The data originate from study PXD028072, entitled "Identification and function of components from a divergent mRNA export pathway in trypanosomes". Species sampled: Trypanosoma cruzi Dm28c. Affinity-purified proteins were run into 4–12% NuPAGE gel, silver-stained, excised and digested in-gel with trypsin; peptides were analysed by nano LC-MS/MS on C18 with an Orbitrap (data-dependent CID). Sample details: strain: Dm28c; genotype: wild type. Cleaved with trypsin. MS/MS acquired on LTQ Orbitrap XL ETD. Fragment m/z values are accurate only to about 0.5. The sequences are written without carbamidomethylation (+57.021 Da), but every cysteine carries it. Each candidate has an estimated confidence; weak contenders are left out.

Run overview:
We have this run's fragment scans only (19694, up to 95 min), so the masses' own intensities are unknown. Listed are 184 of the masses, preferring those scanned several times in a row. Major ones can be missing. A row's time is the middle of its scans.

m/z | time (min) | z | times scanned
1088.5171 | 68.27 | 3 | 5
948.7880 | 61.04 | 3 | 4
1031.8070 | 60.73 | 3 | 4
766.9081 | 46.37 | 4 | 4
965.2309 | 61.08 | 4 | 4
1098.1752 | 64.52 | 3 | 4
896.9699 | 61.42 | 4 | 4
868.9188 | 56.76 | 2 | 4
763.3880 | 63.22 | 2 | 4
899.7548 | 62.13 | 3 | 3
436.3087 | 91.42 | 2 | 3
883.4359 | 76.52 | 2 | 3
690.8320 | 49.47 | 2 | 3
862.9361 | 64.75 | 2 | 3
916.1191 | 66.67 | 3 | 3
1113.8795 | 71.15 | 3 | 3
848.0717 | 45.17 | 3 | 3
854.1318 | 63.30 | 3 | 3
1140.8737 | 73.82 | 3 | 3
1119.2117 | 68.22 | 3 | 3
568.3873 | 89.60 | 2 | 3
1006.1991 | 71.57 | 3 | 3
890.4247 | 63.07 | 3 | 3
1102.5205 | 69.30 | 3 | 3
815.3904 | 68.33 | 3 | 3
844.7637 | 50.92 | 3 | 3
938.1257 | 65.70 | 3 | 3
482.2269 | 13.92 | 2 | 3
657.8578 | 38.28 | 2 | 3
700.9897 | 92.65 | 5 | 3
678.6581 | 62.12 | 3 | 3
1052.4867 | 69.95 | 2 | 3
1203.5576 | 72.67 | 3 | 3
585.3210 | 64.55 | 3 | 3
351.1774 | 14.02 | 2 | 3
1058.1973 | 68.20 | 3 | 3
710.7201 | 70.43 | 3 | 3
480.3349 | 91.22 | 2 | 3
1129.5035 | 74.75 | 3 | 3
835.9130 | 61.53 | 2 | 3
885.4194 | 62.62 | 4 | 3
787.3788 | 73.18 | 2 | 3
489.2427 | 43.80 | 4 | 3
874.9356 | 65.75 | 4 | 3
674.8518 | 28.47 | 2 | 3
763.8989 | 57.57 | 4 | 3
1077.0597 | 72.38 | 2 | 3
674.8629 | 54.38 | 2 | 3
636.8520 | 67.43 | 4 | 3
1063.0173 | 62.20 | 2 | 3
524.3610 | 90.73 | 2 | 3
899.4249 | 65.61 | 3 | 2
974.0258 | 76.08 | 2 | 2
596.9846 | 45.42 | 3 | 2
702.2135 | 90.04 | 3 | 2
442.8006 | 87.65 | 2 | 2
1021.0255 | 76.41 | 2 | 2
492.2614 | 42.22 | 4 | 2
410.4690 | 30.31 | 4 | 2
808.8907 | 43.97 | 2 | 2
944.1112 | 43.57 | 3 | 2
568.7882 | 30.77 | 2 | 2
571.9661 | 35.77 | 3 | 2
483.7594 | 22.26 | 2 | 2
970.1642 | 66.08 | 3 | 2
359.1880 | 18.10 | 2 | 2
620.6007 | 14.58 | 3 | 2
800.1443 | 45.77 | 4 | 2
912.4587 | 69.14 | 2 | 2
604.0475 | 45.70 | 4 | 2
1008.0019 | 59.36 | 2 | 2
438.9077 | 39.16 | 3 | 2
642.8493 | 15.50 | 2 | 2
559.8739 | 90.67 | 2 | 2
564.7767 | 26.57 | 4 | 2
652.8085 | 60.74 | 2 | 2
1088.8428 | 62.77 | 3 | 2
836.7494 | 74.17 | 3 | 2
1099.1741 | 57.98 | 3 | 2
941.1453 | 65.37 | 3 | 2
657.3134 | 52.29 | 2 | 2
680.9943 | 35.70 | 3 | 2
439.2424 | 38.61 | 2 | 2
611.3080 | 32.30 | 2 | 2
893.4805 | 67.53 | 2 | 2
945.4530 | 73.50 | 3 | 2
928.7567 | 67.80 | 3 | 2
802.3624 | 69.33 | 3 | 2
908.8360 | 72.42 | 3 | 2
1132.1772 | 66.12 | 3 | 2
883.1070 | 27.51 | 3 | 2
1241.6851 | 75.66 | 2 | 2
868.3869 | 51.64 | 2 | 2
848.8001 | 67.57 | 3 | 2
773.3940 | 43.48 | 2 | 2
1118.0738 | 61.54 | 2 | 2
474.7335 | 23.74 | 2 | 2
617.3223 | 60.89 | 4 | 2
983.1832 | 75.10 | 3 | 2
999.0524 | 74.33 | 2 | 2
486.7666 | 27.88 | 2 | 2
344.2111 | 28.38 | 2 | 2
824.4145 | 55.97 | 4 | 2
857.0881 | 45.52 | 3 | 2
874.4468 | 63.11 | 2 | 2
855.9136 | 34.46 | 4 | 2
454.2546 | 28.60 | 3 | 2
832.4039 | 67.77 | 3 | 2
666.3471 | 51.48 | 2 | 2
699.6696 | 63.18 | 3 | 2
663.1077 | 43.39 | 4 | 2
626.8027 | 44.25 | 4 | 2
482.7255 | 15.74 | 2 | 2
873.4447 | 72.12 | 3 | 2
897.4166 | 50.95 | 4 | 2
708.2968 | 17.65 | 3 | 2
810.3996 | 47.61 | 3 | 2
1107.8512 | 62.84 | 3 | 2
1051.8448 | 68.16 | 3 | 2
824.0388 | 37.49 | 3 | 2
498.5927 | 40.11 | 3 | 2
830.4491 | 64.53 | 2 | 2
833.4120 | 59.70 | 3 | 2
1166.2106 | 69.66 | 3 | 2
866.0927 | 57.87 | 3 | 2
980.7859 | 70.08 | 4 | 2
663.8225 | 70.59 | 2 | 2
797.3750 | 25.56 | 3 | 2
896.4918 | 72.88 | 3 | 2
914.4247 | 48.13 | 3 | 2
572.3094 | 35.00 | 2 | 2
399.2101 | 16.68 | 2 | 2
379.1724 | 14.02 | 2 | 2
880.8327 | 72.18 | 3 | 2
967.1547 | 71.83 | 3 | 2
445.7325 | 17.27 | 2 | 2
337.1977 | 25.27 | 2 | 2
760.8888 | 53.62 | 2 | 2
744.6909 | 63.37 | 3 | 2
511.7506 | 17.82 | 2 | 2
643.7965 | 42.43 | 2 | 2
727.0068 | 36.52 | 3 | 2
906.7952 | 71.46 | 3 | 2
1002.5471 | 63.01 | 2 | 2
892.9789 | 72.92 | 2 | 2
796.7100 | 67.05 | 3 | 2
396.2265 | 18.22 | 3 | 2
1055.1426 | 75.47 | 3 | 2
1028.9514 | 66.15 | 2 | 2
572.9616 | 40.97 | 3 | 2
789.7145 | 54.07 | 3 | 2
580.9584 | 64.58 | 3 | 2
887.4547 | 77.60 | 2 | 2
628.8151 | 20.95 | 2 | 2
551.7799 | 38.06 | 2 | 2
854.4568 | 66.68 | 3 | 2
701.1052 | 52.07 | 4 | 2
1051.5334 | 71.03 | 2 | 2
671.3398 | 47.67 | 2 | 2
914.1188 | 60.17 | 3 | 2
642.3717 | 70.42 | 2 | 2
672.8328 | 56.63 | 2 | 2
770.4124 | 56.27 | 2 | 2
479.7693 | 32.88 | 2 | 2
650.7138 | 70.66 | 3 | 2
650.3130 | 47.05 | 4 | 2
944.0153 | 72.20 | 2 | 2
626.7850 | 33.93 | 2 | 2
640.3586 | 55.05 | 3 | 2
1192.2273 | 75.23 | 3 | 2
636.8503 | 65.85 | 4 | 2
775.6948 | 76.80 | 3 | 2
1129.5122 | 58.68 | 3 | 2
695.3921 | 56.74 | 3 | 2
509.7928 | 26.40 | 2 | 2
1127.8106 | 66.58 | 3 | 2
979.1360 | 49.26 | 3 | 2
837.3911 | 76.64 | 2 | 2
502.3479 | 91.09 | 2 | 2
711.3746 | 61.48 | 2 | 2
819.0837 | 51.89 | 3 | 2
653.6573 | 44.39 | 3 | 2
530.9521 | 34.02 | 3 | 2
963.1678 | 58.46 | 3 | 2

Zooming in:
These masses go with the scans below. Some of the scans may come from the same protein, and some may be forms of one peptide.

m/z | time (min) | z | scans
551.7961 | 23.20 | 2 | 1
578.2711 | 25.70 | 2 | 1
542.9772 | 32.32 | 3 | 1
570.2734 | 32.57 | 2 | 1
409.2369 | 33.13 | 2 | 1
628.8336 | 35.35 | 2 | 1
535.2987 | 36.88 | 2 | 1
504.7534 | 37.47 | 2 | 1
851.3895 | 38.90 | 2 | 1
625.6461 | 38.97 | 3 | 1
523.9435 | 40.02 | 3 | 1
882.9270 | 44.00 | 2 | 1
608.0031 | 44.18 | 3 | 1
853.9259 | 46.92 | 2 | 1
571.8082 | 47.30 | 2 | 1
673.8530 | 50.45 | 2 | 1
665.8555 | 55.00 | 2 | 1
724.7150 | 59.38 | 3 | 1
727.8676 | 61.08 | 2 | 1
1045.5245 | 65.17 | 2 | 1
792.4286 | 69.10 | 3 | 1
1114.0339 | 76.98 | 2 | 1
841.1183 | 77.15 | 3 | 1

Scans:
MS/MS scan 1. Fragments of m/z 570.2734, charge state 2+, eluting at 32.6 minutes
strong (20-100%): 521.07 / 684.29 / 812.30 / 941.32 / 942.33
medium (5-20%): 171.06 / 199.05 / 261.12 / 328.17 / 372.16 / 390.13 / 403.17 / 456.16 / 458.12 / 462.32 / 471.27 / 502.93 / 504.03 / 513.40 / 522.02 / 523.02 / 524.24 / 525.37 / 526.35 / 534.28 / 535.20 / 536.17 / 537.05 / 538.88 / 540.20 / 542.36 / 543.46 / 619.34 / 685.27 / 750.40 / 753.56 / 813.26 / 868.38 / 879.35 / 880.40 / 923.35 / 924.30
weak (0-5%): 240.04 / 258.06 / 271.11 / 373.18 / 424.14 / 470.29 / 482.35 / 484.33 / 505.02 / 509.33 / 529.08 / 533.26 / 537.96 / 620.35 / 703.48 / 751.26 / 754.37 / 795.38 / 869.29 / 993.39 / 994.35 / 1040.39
Annotation: 171.06 a2; 199.05 b2; 261.12 y2; 328.17 b3; 372.16 y3-H2O; 390.13 y3; 456.16 b4; 471.27 y7++; 521.07 y4; 522.02 y4 13C; 619.34 b5; 620.35 b5 13C; 684.29 y5; 685.27 y5 13C; 750.40 b6; 751.26 b6 13C; 812.30 y6; 813.26 y6 13C; 879.35 b7; 923.35 y7-H2O; 941.32 y7; 942.33 y7 13C; 993.39 b8; 1040.39 y8
Leading candidate: VVEQYMENK - 0.99
Source protein: Plasma membrane ATPase (C4B63_116g4, A0A2V2UQE4)

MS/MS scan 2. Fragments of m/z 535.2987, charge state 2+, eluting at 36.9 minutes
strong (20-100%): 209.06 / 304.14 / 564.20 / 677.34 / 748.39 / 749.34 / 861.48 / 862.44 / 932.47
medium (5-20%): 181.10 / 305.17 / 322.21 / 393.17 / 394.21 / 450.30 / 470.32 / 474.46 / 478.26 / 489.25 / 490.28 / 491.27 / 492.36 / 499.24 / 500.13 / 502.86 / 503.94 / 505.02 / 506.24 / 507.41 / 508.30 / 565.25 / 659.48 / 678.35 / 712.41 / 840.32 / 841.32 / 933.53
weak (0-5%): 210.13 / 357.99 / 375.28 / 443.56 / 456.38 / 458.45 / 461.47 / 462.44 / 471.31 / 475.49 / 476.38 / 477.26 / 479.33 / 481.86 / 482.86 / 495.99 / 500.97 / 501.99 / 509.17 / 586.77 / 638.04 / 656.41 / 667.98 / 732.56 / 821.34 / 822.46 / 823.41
Annotation: 181.10 a2; 209.06 b2; 304.14 b3-H2O or y2-H2O; 322.21 y2 or b3; 393.17 b4; 450.30 y3; 478.26 a5; 489.25 b5-NH3; 506.24 b5; 564.20 y4; 565.25 y4 13C; 677.34 y5; 678.35 y5 13C; 748.39 y6; 749.34 y6 13C; 861.48 y7; 862.44 y7 13C; 932.47 y8; 933.53 y8 13C
Leading candidate: HALAINQFR - 0.99
Source protein: Kinesin-like protein (TCDM_02185, V5B6Q5)

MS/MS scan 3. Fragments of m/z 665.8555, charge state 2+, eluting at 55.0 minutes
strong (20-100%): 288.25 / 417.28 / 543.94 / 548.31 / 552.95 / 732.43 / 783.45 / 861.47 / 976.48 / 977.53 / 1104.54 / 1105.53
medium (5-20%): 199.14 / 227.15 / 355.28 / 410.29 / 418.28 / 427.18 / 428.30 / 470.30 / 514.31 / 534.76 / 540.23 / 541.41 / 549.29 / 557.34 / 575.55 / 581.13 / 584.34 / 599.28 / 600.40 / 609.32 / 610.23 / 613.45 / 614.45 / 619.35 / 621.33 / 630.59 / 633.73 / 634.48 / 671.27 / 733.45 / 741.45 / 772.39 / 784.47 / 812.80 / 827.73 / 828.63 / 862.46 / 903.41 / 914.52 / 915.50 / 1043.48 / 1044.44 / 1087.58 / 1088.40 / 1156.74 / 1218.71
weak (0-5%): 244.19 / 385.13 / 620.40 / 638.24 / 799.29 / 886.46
Annotation: 199.14 a2; 227.15 b2; 288.25 y2; 355.28 b3; 417.28 y3; 418.28 y3 13C; 470.30 b4; 543.94 y9-H2O++; 548.31 y4; 549.29 y4 13C; 552.95 y9++; 599.28 b5; 609.32 y10++; 732.43 y6; 733.45 y6 13C; 783.45 b7; 784.47 b7 13C; 861.47 y7; 862.46 y7 13C; 886.46 a8; 914.52 b8; 915.50 b8 13C; 976.48 y8; 977.53 y8 13C; 1043.48 b9; 1087.58 y9-NH3; 1088.40 y9-NH3 13C; 1104.54 y9; 1105.53 y9 13C; 1156.74 b10
Leading candidate: LIQDEALMELR - 0.99
Source protein: Kinesin-like protein (TCDM_02185, V5B6Q5)

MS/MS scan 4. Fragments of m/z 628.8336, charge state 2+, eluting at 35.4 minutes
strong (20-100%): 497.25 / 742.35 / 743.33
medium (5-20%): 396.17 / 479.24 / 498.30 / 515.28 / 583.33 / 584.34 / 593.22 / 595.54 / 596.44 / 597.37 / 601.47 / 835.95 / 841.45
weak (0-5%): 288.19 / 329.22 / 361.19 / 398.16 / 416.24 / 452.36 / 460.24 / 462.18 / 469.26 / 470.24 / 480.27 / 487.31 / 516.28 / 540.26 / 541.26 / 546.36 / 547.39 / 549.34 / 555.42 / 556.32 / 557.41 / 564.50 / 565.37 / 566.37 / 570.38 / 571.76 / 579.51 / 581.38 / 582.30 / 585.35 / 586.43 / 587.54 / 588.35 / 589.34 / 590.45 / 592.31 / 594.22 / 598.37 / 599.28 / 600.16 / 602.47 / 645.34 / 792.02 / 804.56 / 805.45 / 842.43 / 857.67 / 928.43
Annotation: 329.22 b4; 361.19 y3; 398.16 b5-H2O; 416.24 b5; 460.24 y4; 497.25 b6-H2O; 498.30 b6-H2O 13C; 515.28 b6; 516.28 b6 13C; 588.35 y5; 645.34 y6; 742.35 y7; 743.33 y7 13C; 841.45 y8; 842.43 y8 13C; 928.43 y9
Leading candidate: AGVTSVPGQVGER - 0.99
Source protein: V-type proton ATPase subunit a (C3747_21g206, A0A2V2X7W1)

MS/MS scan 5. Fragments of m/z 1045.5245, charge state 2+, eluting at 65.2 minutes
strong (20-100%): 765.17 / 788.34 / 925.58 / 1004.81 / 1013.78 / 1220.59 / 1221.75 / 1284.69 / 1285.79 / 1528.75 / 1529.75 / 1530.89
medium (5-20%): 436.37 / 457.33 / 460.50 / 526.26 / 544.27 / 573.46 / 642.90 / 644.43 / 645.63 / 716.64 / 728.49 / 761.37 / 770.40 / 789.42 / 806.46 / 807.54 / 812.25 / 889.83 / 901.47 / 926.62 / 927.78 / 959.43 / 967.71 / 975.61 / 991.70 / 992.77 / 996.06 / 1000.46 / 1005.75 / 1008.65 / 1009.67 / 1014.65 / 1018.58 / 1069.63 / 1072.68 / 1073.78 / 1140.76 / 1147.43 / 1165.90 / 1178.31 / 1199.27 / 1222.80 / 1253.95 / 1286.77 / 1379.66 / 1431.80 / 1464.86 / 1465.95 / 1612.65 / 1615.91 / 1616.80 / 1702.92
Annotation: 457.33 b5-H2O; 544.27 b6-H2O; 573.46 y5; 642.90 y12++; 644.43 y6; 645.63 y6 13C; 716.64 y13++; 765.17 y14++; 788.34 b8-H2O; 789.42 b8-H2O 13C; 806.46 b8; 807.54 b8 13C; 925.58 y9; 926.62 y9 13C; 967.71 y18++; 996.06 y19++; 1000.46 b10-H2O; 1018.58 b10; 1072.68 y10; 1073.78 y10 13C; 1147.43 b11-H2O; 1284.69 y12; 1285.79 y12 13C; 1431.80 y13; 1528.75 y14; 1529.75 y14 13C; 1612.65 b16-H2O; 1615.91 y15; 1616.80 y15 13C
Leading candidate: VGTCGSPFPDM[Oxidation]PLAALAITR - 0.99
Source protein: Nucleoside phosphorylase (TCDM_03298, V5BP86)

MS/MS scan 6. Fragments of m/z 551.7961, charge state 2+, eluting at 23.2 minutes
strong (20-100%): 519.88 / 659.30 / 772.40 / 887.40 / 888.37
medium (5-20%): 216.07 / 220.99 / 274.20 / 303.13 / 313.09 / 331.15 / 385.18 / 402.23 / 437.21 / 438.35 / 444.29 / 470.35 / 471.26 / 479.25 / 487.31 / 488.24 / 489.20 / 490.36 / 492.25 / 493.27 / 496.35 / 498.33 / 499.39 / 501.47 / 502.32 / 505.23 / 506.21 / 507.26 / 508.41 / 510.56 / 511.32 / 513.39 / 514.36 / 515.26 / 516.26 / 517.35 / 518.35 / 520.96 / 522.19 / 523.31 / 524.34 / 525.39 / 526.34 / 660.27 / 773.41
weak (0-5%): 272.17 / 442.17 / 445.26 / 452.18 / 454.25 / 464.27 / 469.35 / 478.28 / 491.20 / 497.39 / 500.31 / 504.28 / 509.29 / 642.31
Annotation: 216.07 b2; 313.09 b3-H2O; 331.15 b3; 385.18 y3-NH3; 402.23 y3; 508.41 y8++; 642.31 y5-NH3; 659.30 y5; 660.27 y5 13C; 772.40 y6; 773.41 y6 13C; 887.40 y7; 888.37 y7 13C
Leading candidate: SKDLQEVQR - 0.99
Source protein: Nucleoside phosphorylase (TCDM_03298, V5BP86)

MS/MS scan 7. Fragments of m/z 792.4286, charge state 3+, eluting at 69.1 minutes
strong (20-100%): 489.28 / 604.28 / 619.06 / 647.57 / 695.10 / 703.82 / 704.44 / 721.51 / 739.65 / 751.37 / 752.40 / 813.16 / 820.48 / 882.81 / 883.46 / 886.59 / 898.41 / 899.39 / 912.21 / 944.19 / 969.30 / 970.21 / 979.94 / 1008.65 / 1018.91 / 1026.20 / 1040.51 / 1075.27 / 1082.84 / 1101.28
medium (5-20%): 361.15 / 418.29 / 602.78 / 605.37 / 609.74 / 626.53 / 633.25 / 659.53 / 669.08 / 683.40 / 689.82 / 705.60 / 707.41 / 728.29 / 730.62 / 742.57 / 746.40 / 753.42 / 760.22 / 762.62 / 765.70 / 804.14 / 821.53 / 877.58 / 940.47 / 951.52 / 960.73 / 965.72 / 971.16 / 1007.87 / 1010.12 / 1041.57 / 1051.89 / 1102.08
Annotation: 361.15 y3; 418.29 y4; 489.28 y5; 604.28 y6; 605.37 y6 13C; 619.06 b12++; 659.53 b13-H2O++; 703.82 b14++; 739.65 b15++; 751.37 y7; 752.40 y7 13C; 813.16 b16++; 877.58 b17-H2O++; 886.59 b17++; 898.41 y8; 899.39 y8 13C; 940.47 y18++; 944.19 b18++; 969.30 y19++ or y9; 979.94 b19++; 1018.91 y20++; 1040.51 y10; 1041.57 y10 13C; 1075.27 y21++; 1101.28 b22++
Leading candidate: ILLVGDPGRVDTVAAFFDAGSVR - 0.99
Source protein: Nucleoside phosphorylase (TCDM_03298, V5BP86)

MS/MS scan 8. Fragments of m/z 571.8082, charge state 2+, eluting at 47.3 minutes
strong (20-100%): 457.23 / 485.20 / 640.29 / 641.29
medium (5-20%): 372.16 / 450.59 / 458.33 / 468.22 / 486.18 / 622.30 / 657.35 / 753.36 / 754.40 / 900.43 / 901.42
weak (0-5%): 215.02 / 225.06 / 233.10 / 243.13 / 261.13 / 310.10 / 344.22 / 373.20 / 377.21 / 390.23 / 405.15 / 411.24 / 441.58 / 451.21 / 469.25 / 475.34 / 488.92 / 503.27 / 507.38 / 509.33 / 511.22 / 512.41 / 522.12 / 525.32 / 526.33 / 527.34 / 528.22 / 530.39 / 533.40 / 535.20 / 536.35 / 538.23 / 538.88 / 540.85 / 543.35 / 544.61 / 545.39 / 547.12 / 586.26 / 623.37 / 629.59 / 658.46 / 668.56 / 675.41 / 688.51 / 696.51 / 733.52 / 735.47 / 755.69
Annotation: 215.02 a2; 225.06 b2-H2O; 243.13 b2; 310.10 y2; 372.16 b3-H2O; 377.21 y7++; 390.23 b3; 411.24 y3; 450.59 y8++; 468.22 y4; 469.25 y4 13C; 475.34 a4; 485.20 b4-H2O; 486.18 b4-H2O 13C; 503.27 b4; 622.30 y6-H2O; 640.29 y6; 641.29 y6 13C; 657.35 b6-H2O; 658.46 b6-H2O 13C; 675.41 b6; 735.47 y7-H2O; 753.36 y7; 754.40 y7 13C; 900.43 y8; 901.42 y8 13C
Leading candidate: EIFIATGTYK - 0.98
Source protein: Nucleoside phosphorylase (TCDM_03298, V5BP86)

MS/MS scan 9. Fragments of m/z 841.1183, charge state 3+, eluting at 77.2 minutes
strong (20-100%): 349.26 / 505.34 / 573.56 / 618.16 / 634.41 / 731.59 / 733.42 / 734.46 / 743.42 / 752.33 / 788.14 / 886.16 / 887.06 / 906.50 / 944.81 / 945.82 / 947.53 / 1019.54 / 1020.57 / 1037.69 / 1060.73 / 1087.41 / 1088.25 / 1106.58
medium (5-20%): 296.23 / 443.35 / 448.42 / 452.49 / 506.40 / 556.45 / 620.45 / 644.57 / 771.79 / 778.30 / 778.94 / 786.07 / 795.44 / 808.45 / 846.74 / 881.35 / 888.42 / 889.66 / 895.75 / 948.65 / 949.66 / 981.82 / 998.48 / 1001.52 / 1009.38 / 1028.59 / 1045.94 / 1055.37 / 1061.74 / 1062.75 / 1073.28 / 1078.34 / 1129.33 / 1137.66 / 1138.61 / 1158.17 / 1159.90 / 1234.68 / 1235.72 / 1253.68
Annotation: 349.26 y3; 448.42 y4; 505.34 y5; 506.40 y5 13C; 618.16 b12++; 634.41 y6; 644.57 y12++; 731.59 b14++; 733.42 y7; 734.46 y7 13C; 743.42 b7; 778.94 b15-H2O++; 788.14 b15++; 808.45 y16++; 886.16 b17-H2O++; 888.42 b8-H2O; 906.50 b8; 944.81 b18++; 947.53 y9; 948.65 y9 13C; 1001.52 b9-H2O; 1009.38 b19++; 1019.54 b9; 1020.57 b9 13C; 1028.59 b20-H2O++; 1037.69 b20++; 1060.73 y10; 1061.74 y10 13C; 1078.34 b21-H2O++; 1087.41 b21++; 1106.58 b10; 1137.66 b22++; 1234.68 b12; 1235.72 b12 13C
Leading candidate: TALQEAEYLSGAQVLTIVEGVTTK - 0.99
Source protein: V-type proton ATPase subunit a (C3747_21g206, A0A2V2X7W1)

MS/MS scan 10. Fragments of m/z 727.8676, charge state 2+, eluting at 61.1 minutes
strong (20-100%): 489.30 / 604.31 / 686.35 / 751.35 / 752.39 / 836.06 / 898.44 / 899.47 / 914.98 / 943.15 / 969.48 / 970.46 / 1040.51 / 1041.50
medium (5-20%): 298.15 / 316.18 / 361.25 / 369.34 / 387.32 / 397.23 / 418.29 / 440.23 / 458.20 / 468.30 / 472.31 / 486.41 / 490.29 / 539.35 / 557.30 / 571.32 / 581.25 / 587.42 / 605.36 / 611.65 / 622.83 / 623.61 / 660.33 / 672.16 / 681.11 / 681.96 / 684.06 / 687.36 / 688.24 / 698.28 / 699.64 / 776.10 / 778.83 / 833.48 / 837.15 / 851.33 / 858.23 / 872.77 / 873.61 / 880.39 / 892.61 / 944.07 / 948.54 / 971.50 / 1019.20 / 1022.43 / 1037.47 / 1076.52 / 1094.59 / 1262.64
Compared with scan 7, this peptide measures about 920.54 Da lighter. Recurring here: that scan's y3, y4, y5, y6, y7, y8 and y10.
Annotation: 298.15 b3-H2O; 316.18 b3; 361.25 y3; 387.32 a4; 397.23 b4-H2O; 418.29 y4; 458.20 a5; 468.30 b5-H2O; 472.31 y5-NH3; 486.41 b5; 489.30 y5; 490.29 y5 13C; 539.35 b6-H2O; 557.30 b6; 587.42 y6-NH3; 604.31 y6; 605.36 y6 13C; 686.35 b7-H2O; 751.35 y7; 752.39 y7 13C; 833.48 b8-H2O; 851.33 b8; 880.39 y8-H2O; 898.44 y8; 899.47 y8 13C; 948.54 b9-H2O; 969.48 y9; 970.46 y9 13C; 1022.43 y10-H2O; 1037.47 b10; 1040.51 y10; 1041.50 y10 13C; 1076.52 b11-H2O; 1094.59 b11; 1262.64 b13-H2O
Leading candidate: VDTVAAFFDAGSVR - 0.99
Source protein: Nucleoside phosphorylase (TCDM_03298, V5BP86)

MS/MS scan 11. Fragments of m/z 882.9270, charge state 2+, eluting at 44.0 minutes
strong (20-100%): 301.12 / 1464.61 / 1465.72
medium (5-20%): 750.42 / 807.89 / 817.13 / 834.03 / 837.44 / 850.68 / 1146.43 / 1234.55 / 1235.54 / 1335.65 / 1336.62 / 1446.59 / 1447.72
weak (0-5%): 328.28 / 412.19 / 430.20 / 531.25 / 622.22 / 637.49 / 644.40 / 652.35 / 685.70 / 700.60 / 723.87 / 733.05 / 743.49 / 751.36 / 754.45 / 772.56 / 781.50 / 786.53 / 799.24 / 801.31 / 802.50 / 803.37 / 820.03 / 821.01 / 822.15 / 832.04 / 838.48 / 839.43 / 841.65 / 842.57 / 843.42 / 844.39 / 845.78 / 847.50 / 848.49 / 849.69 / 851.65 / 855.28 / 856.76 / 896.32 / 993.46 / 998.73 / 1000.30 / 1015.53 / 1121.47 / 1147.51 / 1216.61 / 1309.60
Compared with scan 1, the neutral mass is about 625.31 Da heavier. Recurring here: that scan's b3, b6 and b8. Shifted by that mass: that scan's y3 to 1015.53 (y9 here), y5 to 1309.60 (y11 here).
Annotation: 301.12 y3; 328.28 b3; 412.19 y4-H2O; 430.20 y4; 531.25 y5; 644.40 y6; 750.42 b6; 751.36 b6 13C; 754.45 y7-H2O; 993.46 b8; 1015.53 y9; 1121.47 b9; 1216.61 b10-H2O; 1234.55 b10; 1235.54 b10 13C; 1309.60 y11; 1335.65 b11; 1336.62 b11 13C; 1446.59 b12-H2O; 1464.61 b12; 1465.72 b12 13C
Leading candidate: VVEQYMENKITEPAN - 0.99
Source protein: Plasma membrane ATPase (C4B63_116g4, A0A2V2UQE4)

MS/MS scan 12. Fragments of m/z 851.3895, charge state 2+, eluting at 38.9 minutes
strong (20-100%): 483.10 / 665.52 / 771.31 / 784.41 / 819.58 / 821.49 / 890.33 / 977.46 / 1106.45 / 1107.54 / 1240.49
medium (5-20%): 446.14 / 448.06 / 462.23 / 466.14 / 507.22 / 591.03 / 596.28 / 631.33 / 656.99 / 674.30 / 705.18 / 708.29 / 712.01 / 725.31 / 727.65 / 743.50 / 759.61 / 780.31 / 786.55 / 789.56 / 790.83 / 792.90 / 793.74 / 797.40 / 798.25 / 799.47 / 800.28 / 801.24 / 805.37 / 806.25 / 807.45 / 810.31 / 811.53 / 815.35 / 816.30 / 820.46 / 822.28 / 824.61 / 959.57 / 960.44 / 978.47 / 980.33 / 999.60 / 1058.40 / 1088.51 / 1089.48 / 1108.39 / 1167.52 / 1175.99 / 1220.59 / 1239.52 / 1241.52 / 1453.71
Annotation: 446.14 y7++; 462.23 y3; 466.14 b4-NH3; 483.10 b4; 596.28 b5; 674.30 y11++; 705.18 y5; 708.29 b6-NH3; 725.31 b6; 815.35 y6-H2O; 890.33 y7; 977.46 y8; 978.47 y8 13C; 980.33 b9-NH3; 1106.45 y9; 1107.54 y9 13C; 1240.49 b11; 1241.52 b11 13C
Leading candidate: [Gln->pyro-Glu]-QNEQLESGKNEWEK - 0.99
Source protein: Kinesin-like protein (TCDM_02185, V5B6Q5)

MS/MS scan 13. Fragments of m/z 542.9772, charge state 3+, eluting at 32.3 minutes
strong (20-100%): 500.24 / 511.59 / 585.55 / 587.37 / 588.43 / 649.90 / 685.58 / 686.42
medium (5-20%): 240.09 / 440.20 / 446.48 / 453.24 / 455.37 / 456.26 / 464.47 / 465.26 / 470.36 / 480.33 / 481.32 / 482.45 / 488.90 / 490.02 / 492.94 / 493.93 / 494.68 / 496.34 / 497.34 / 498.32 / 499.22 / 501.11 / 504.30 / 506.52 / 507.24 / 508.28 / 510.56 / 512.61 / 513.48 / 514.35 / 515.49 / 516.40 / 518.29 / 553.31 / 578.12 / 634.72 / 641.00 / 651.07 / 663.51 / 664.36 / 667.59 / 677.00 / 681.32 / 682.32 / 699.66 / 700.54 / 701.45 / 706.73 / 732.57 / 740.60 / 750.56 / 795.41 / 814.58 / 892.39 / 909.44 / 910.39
Annotation: 240.09 b2-H2O; 440.20 b4-H2O; 455.37 b8-H2O++; 464.47 b8++; 498.32 y4-H2O; 500.24 y13+++; 516.40 y4; 553.31 b5-H2O; 585.55 y10++; 587.37 y5; 588.43 y5 13C; 649.90 y11++; 681.32 b6-H2O; 685.58 y12++; 700.54 y6; 701.45 y6 13C; 795.41 b7-H2O; 814.58 y7
Leading candidate: EKAELQNNIAQLKK - 0.99
Source protein: Kinesin-like protein (TCDM_02185, V5B6Q5)

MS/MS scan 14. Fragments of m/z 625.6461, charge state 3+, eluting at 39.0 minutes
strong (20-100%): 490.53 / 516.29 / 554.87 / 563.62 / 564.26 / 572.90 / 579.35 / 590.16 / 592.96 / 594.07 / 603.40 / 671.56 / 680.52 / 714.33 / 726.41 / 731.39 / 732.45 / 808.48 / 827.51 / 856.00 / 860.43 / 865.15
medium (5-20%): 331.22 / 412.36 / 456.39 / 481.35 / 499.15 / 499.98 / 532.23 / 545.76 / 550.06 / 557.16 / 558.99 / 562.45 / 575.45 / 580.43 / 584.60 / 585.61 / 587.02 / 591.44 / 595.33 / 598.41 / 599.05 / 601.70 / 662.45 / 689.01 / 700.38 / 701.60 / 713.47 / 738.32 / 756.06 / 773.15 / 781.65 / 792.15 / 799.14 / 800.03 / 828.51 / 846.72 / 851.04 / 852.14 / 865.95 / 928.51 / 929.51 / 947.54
Annotation: 331.22 y3; 516.29 y5; 572.90 b11++; 575.45 y11++; 579.35 b6; 603.40 y6; 680.52 b13++; 713.47 y7-H2O; 726.41 b7; 731.39 y7; 732.45 y7 13C; 773.15 b15++; 808.48 b16++; 827.51 b8; 828.51 b8 13C; 856.00 b17-H2O++; 860.43 y8; 865.15 b17++; 928.51 b9; 947.54 y9
Leading candidate: AGAEHLFTTSEQSGQALK - 0.99
Source protein: Nucleoside phosphorylase (TCDM_03298, V5BP86)

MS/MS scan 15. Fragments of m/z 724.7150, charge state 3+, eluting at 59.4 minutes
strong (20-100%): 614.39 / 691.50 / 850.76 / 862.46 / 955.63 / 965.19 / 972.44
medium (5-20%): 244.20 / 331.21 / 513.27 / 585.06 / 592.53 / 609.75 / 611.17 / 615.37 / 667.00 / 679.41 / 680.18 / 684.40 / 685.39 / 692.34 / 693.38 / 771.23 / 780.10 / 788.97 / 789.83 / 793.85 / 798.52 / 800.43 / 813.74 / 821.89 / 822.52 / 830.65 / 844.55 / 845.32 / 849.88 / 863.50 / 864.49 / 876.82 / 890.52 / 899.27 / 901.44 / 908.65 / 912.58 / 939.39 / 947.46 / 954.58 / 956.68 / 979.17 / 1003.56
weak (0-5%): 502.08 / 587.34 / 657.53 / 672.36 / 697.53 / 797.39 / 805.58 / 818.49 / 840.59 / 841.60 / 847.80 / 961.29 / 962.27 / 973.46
Annotation: 244.20 y2; 513.27 y5; 609.75 b12++; 614.39 y6; 615.37 y6 13C; 667.00 b13++; 780.10 b15++; 821.89 b16-NH3++ or b16-H2O++; 822.52 y8-H2O; 830.65 b16++; 840.59 y8; 849.88 b17-H2O++; 850.76 b17-NH3++; 876.82 y17++; 908.65 b18++; 954.58 y9; 955.63 y19++; 965.19 b19++
Leading candidate: DFSASSTHSQGLNLITGVIPK - 0.90
Source protein: V-type proton ATPase subunit a (C3747_21g206, A0A2V2X7W1)

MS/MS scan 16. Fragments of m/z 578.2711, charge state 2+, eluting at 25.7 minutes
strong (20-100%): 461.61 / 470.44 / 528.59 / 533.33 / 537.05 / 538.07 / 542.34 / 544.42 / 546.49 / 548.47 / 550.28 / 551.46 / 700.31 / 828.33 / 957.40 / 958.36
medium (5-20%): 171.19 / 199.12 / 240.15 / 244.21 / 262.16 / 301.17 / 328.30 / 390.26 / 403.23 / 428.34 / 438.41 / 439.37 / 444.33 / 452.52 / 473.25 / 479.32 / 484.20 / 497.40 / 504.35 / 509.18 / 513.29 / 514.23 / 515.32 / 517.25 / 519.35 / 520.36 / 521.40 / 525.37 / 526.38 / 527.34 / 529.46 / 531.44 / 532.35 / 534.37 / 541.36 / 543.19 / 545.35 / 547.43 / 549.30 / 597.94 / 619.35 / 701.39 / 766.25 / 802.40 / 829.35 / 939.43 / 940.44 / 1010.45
Relative to scan 1, this peptide measures about 16.00 Da heavier. Shared peaks include that scan's b2, b3, b5 and y3. Moved by the same mass: that scan's b6 to 766.25, y4 to 537.05, y5 to 700.31, y6 to 828.33, y7 to 957.40.
Annotation: 171.19 a2; 199.12 b2; 244.21 y2-NH3; 328.30 b3; 390.26 y3; 470.44 y7-H2O++; 479.32 y7++; 537.05 y4; 619.35 b5; 700.31 y5; 701.39 y5 13C; 766.25 b6; 828.33 y6; 829.35 y6 13C; 957.40 y7; 958.36 y7 13C
Leading candidate: VVEQYM[Oxidation]ENK - 0.99
Source protein: Plasma membrane ATPase (C4B63_116g4, A0A2V2UQE4)

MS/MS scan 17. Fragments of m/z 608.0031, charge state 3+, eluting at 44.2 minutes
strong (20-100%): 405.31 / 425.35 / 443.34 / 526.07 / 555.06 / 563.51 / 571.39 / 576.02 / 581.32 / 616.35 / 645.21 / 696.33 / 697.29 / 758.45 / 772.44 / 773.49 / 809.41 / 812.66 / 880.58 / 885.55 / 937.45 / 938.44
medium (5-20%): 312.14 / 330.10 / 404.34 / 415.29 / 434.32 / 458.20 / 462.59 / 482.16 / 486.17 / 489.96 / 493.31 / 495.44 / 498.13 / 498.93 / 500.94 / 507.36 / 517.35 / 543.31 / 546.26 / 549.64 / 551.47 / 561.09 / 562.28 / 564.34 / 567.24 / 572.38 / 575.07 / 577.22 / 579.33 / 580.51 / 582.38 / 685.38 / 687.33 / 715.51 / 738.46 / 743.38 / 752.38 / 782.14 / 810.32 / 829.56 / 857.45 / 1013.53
Annotation: 443.34 b8++; 482.16 y4; 507.36 b10++; 526.07 y10++; 581.32 y5; 582.38 y5 13C; 685.38 b6; 696.33 y6; 697.29 y6 13C; 752.38 b14++; 772.44 b7; 773.49 b7 13C; 809.41 y7; 810.32 y7 13C; 812.66 y15++; 885.55 b8; 937.45 y9; 938.44 y9 13C; 1013.53 b10
Leading candidate: VVKEQTSLGAIDVYATK - 0.99
Source protein: Nucleoside phosphorylase (TCDM_03298, V5BP86)

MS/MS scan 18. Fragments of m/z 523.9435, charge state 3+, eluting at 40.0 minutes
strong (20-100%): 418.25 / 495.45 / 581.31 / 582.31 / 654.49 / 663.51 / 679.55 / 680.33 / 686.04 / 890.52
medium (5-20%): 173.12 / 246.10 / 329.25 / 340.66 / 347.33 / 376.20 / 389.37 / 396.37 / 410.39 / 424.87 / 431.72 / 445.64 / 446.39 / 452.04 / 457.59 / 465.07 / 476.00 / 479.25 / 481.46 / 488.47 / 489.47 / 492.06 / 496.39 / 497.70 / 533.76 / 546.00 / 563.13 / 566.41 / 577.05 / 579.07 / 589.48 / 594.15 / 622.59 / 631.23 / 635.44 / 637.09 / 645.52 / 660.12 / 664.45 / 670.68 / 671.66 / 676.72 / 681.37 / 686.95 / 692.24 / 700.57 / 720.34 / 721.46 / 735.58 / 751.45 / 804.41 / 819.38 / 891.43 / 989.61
Annotation: 340.66 y6++; 347.33 y3; 376.20 y7++; 410.39 b7++ or y11+++; 418.25 y4; 445.64 b8++; 495.45 b9++; 577.05 b10++; 581.31 y5; 582.31 y5 13C; 679.55 y12++; 680.33 y6; 681.37 y6 13C; 751.45 y7; 804.41 y8-H2O; 819.38 b7; 890.52 b8; 891.43 b8 13C; 989.61 b9
Leading candidate: VLEKDYAAVYAAEK - 0.99
Source protein: Kinesin-like protein (TCDM_02185, V5B6Q5)

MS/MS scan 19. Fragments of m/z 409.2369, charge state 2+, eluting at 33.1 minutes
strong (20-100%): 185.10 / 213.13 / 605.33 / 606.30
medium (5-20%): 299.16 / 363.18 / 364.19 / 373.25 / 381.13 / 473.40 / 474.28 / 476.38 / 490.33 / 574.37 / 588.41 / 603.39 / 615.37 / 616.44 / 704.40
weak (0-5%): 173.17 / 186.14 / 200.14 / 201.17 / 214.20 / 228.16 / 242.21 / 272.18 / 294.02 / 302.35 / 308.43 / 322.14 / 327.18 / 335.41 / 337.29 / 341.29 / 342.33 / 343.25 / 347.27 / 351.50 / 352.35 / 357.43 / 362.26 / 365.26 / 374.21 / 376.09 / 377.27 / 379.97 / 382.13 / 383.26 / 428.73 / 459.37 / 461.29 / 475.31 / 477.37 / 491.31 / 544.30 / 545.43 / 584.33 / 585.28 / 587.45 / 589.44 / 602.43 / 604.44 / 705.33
Annotation: 185.10 a2; 213.13 b2; 342.33 b3; 347.27 y3; 476.38 y4; 477.37 y4 13C; 584.33 b5; 605.33 y5; 606.30 y5 13C; 704.40 y6; 705.33 y6 13C
Leading candidate: LVEELSK - 0.70 / something unlisted - 0.30
Source protein: Nucleoside phosphorylase (TCDM_03298, V5BP86), if the peptide is right

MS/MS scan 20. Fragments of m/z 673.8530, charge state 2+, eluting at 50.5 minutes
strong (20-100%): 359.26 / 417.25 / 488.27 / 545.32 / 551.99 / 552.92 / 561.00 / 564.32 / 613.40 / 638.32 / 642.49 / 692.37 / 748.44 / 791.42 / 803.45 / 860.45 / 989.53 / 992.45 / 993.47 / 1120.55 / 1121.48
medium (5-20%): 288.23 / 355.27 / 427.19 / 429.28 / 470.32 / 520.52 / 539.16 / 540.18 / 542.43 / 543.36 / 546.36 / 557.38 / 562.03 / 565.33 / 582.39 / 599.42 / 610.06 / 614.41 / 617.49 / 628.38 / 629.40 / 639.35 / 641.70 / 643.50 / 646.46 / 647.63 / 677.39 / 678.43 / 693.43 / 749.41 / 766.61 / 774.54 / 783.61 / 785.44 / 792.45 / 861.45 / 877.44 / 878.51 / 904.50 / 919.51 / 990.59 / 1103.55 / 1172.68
Relative to scan 3, this peptide measures about 15.99 Da heavier. Shared peaks include scan 3's b3, b4, b5, y2 and y3. Shifted by that mass: scan 3's b10 to 1172.68, y4 to 564.32, y6 to 748.44, y7 to 877.44, y8 to 992.45.
Annotation: 288.23 y2; 355.27 b3; 417.25 y3; 470.32 b4; 561.00 y9++; 564.32 y4; 565.33 y4 13C; 582.39 b5-NH3; 599.42 b5; 617.49 y10++; 677.39 y5; 748.44 y6; 749.41 y6 13C; 860.45 y7-NH3; 861.45 y7-NH3 13C; 877.44 y7; 878.51 y7 13C; 992.45 y8; 993.47 y8 13C; 1103.55 y9-NH3; 1120.55 y9; 1121.48 y9 13C; 1172.68 b10
Leading candidate: LIQDEALM[Oxidation]ELR - 0.99
Source protein: Kinesin-like protein (TCDM_02185, V5B6Q5)

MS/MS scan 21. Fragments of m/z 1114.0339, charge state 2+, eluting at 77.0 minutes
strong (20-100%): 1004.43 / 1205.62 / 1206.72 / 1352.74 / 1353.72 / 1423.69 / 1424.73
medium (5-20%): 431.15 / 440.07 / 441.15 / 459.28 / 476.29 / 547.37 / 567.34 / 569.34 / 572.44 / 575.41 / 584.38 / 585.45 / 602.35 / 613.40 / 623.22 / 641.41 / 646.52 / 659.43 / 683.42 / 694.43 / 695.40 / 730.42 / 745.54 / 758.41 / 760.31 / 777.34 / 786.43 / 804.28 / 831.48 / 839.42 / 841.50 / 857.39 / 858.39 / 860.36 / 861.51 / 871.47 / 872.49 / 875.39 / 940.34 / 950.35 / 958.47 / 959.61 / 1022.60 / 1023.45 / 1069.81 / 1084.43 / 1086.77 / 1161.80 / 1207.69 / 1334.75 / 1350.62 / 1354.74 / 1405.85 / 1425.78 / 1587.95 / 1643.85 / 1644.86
Annotation: 441.15 a4; 575.41 y5; 584.38 b5; 613.40 a6; 623.22 b6-H2O; 641.41 b6; 646.52 y6; 745.54 y7; 786.43 b7-H2O; 804.28 b7; 857.39 b8-H2O; 860.36 y8; 861.51 y8 13C; 875.39 b8; 1004.43 b9-H2O; 1022.60 b9; 1023.45 b9 13C; 1205.62 y11; 1206.72 y11 13C; 1334.75 y12-H2O; 1350.62 b12-NH3; 1352.74 y12; 1353.72 y12 13C; 1405.85 y13-H2O; 1423.69 y13; 1424.73 y13 13C; 1643.85 y15; 1644.86 y15 13C
Leading candidate: FYSADGYAFTPFDVAEVLSK - 0.98
Source protein: V-type proton ATPase subunit a (C3747_21g206, A0A2V2X7W1)

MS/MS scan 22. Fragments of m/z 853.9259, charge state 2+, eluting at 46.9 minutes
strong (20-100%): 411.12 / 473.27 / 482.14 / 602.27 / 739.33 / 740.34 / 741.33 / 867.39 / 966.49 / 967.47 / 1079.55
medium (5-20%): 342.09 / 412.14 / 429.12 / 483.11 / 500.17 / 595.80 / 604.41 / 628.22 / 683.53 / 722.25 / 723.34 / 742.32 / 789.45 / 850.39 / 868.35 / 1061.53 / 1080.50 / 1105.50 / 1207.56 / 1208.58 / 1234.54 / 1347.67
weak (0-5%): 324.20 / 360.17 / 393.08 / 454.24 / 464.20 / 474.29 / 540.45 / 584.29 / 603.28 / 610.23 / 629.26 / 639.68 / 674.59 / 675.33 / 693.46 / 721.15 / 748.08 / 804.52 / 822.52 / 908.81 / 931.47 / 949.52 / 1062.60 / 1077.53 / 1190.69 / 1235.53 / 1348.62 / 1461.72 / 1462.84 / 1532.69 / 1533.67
Annotation: 324.20 b3-H2O; 342.09 b3; 360.17 y3; 411.12 b4-H2O; 429.12 b4; 473.27 y4; 474.29 y4 13C; 482.14 b5-H2O; 500.17 b5; 540.45 y9++; 584.29 y5-H2O; 595.80 y10-H2O++ or y10-NH3++; 602.27 y5; 603.28 y5 13C; 604.41 y10++; 610.23 b6-H2O; 628.22 b6; 629.26 b6 13C; 683.53 y12++; 723.34 b7-H2O; 739.33 y6; 740.34 y6 13C; 741.33 b7; 742.32 b7 13C; 850.39 y7-NH3; 867.39 y7; 868.35 y7 13C; 949.52 y8-NH3; 966.49 y8; 967.47 y8 13C; 1061.53 y9-H2O; 1077.53 a10; 1079.55 y9; 1080.50 y9 13C; 1105.50 b10; 1190.69 y10-NH3; 1207.56 y10; 1208.58 y10 13C; 1234.54 b11; 1235.53 b11 13C; 1461.72 b13; 1462.84 b13 13C; 1532.69 b14; 1533.67 b14 13C
Leading candidate: [Gln->pyro-Glu]-QTESAQIVQHELNAR - 0.99
Source protein: Kinesin-like protein (TCDM_02185, V5B6Q5)

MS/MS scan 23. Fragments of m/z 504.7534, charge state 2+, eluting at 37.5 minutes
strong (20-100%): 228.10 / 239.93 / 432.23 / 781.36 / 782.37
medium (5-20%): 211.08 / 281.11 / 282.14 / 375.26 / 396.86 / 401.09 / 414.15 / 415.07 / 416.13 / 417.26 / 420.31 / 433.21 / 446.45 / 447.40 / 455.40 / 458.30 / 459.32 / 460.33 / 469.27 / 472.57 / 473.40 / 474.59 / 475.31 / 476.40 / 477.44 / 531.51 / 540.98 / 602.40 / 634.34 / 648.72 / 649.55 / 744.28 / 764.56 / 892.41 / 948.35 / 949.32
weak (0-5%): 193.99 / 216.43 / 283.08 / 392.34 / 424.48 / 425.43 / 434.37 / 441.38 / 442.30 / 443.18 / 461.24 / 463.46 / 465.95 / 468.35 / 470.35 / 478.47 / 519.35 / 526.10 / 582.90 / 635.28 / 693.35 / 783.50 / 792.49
Annotation: 211.08 b2-NH3; 228.10 b2; 375.26 b3; 420.31 y4; 446.45 y8-H2O++; 455.40 y8++; 519.35 y5; 634.34 y6; 635.28 y6 13C; 781.36 y7; 782.37 y7 13C; 892.41 y8-NH3
Leading candidate: VQFDVSEGK - 0.99
Source protein: Nucleoside phosphorylase (TCDM_03298, V5BP86)

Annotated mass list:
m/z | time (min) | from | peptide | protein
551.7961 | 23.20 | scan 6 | SKDLQEVQR | Nucleoside phosphorylase (V5BP86)
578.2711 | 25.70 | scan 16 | VVEQYM[Oxidation]ENK | Plasma membrane ATPase (A0A2V2UQE4)
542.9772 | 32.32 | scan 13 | EKAELQNNIAQLKK | Kinesin-like protein (V5B6Q5)
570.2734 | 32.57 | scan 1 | VVEQYMENK | Plasma membrane ATPase (A0A2V2UQE4)
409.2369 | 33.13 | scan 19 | LVEELSK (uncertain) | Nucleoside phosphorylase (V5BP86), if the peptide is right
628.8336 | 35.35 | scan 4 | AGVTSVPGQVGER | V-type proton ATPase subunit a (A0A2V2X7W1)
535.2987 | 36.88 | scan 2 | HALAINQFR | Kinesin-like protein (V5B6Q5)
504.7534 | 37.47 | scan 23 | VQFDVSEGK | Nucleoside phosphorylase (V5BP86)
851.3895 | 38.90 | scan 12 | [Gln->pyro-Glu]-QNEQLESGKNEWEK | Kinesin-like protein (V5B6Q5)
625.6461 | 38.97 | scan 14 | AGAEHLFTTSEQSGQALK | Nucleoside phosphorylase (V5BP86)
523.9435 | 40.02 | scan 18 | VLEKDYAAVYAAEK | Kinesin-like protein (V5B6Q5)
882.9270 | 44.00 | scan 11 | VVEQYMENKITEPAN | Plasma membrane ATPase (A0A2V2UQE4)
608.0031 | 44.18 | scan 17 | VVKEQTSLGAIDVYATK | Nucleoside phosphorylase (V5BP86)
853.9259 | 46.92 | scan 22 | [Gln->pyro-Glu]-QTESAQIVQHELNAR | Kinesin-like protein (V5B6Q5)
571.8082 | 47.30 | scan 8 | EIFIATGTYK | Nucleoside phosphorylase (V5BP86)
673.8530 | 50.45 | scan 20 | LIQDEALM[Oxidation]ELR | Kinesin-like protein (V5B6Q5)
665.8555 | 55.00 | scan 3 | LIQDEALMELR | Kinesin-like protein (V5B6Q5)
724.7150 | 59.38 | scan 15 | DFSASSTHSQGLNLITGVIPK | V-type proton ATPase subunit a (A0A2V2X7W1)
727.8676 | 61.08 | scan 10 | VDTVAAFFDAGSVR | Nucleoside phosphorylase (V5BP86)
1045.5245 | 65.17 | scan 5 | VGTCGSPFPDM[Oxidation]PLAALAITR | Nucleoside phosphorylase (V5BP86)
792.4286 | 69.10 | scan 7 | ILLVGDPGRVDTVAAFFDAGSVR | Nucleoside phosphorylase (V5BP86)
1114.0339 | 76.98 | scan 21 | FYSADGYAFTPFDVAEVLSK | V-type proton ATPase subunit a (A0A2V2X7W1)
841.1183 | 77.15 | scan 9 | TALQEAEYLSGAQVLTIVEGVTTK | V-type proton ATPase subunit a (A0A2V2X7W1)

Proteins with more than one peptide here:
- Scans 1, 11 and 16: 2 peptides of Plasma membrane ATPase (C4B63_116g4, A0A2V2UQE4). These scans cover residues 903-917 of its 917 residues.
- Scans 2, 3, 12, 13, 18, 20 and 22: 6 peptides of Kinesin-like protein (TCDM_02185, V5B6Q5). These scans cover residues 352-362, 378-392, 422-430, 469-482, 563-576 and 580-593 of its 621 residues.
- Scans 4, 9, 15 and 21: 4 peptides of V-type proton ATPase subunit a (C3747_21g206, A0A2V2X7W1). These scans cover residues 80-92, 136-156, 312-335 and 752-771 of its 773 residues.
- Scans 5, 6, 7, 8, 10, 14, 17 and 23: 8 peptides of Nucleoside phosphorylase (TCDM_03298, V5BP86). These scans cover residues 38-60, 67-76, 138-157, 178-203, 270-278 and 313-330 of its 344 residues. Scan 19 may belong here too.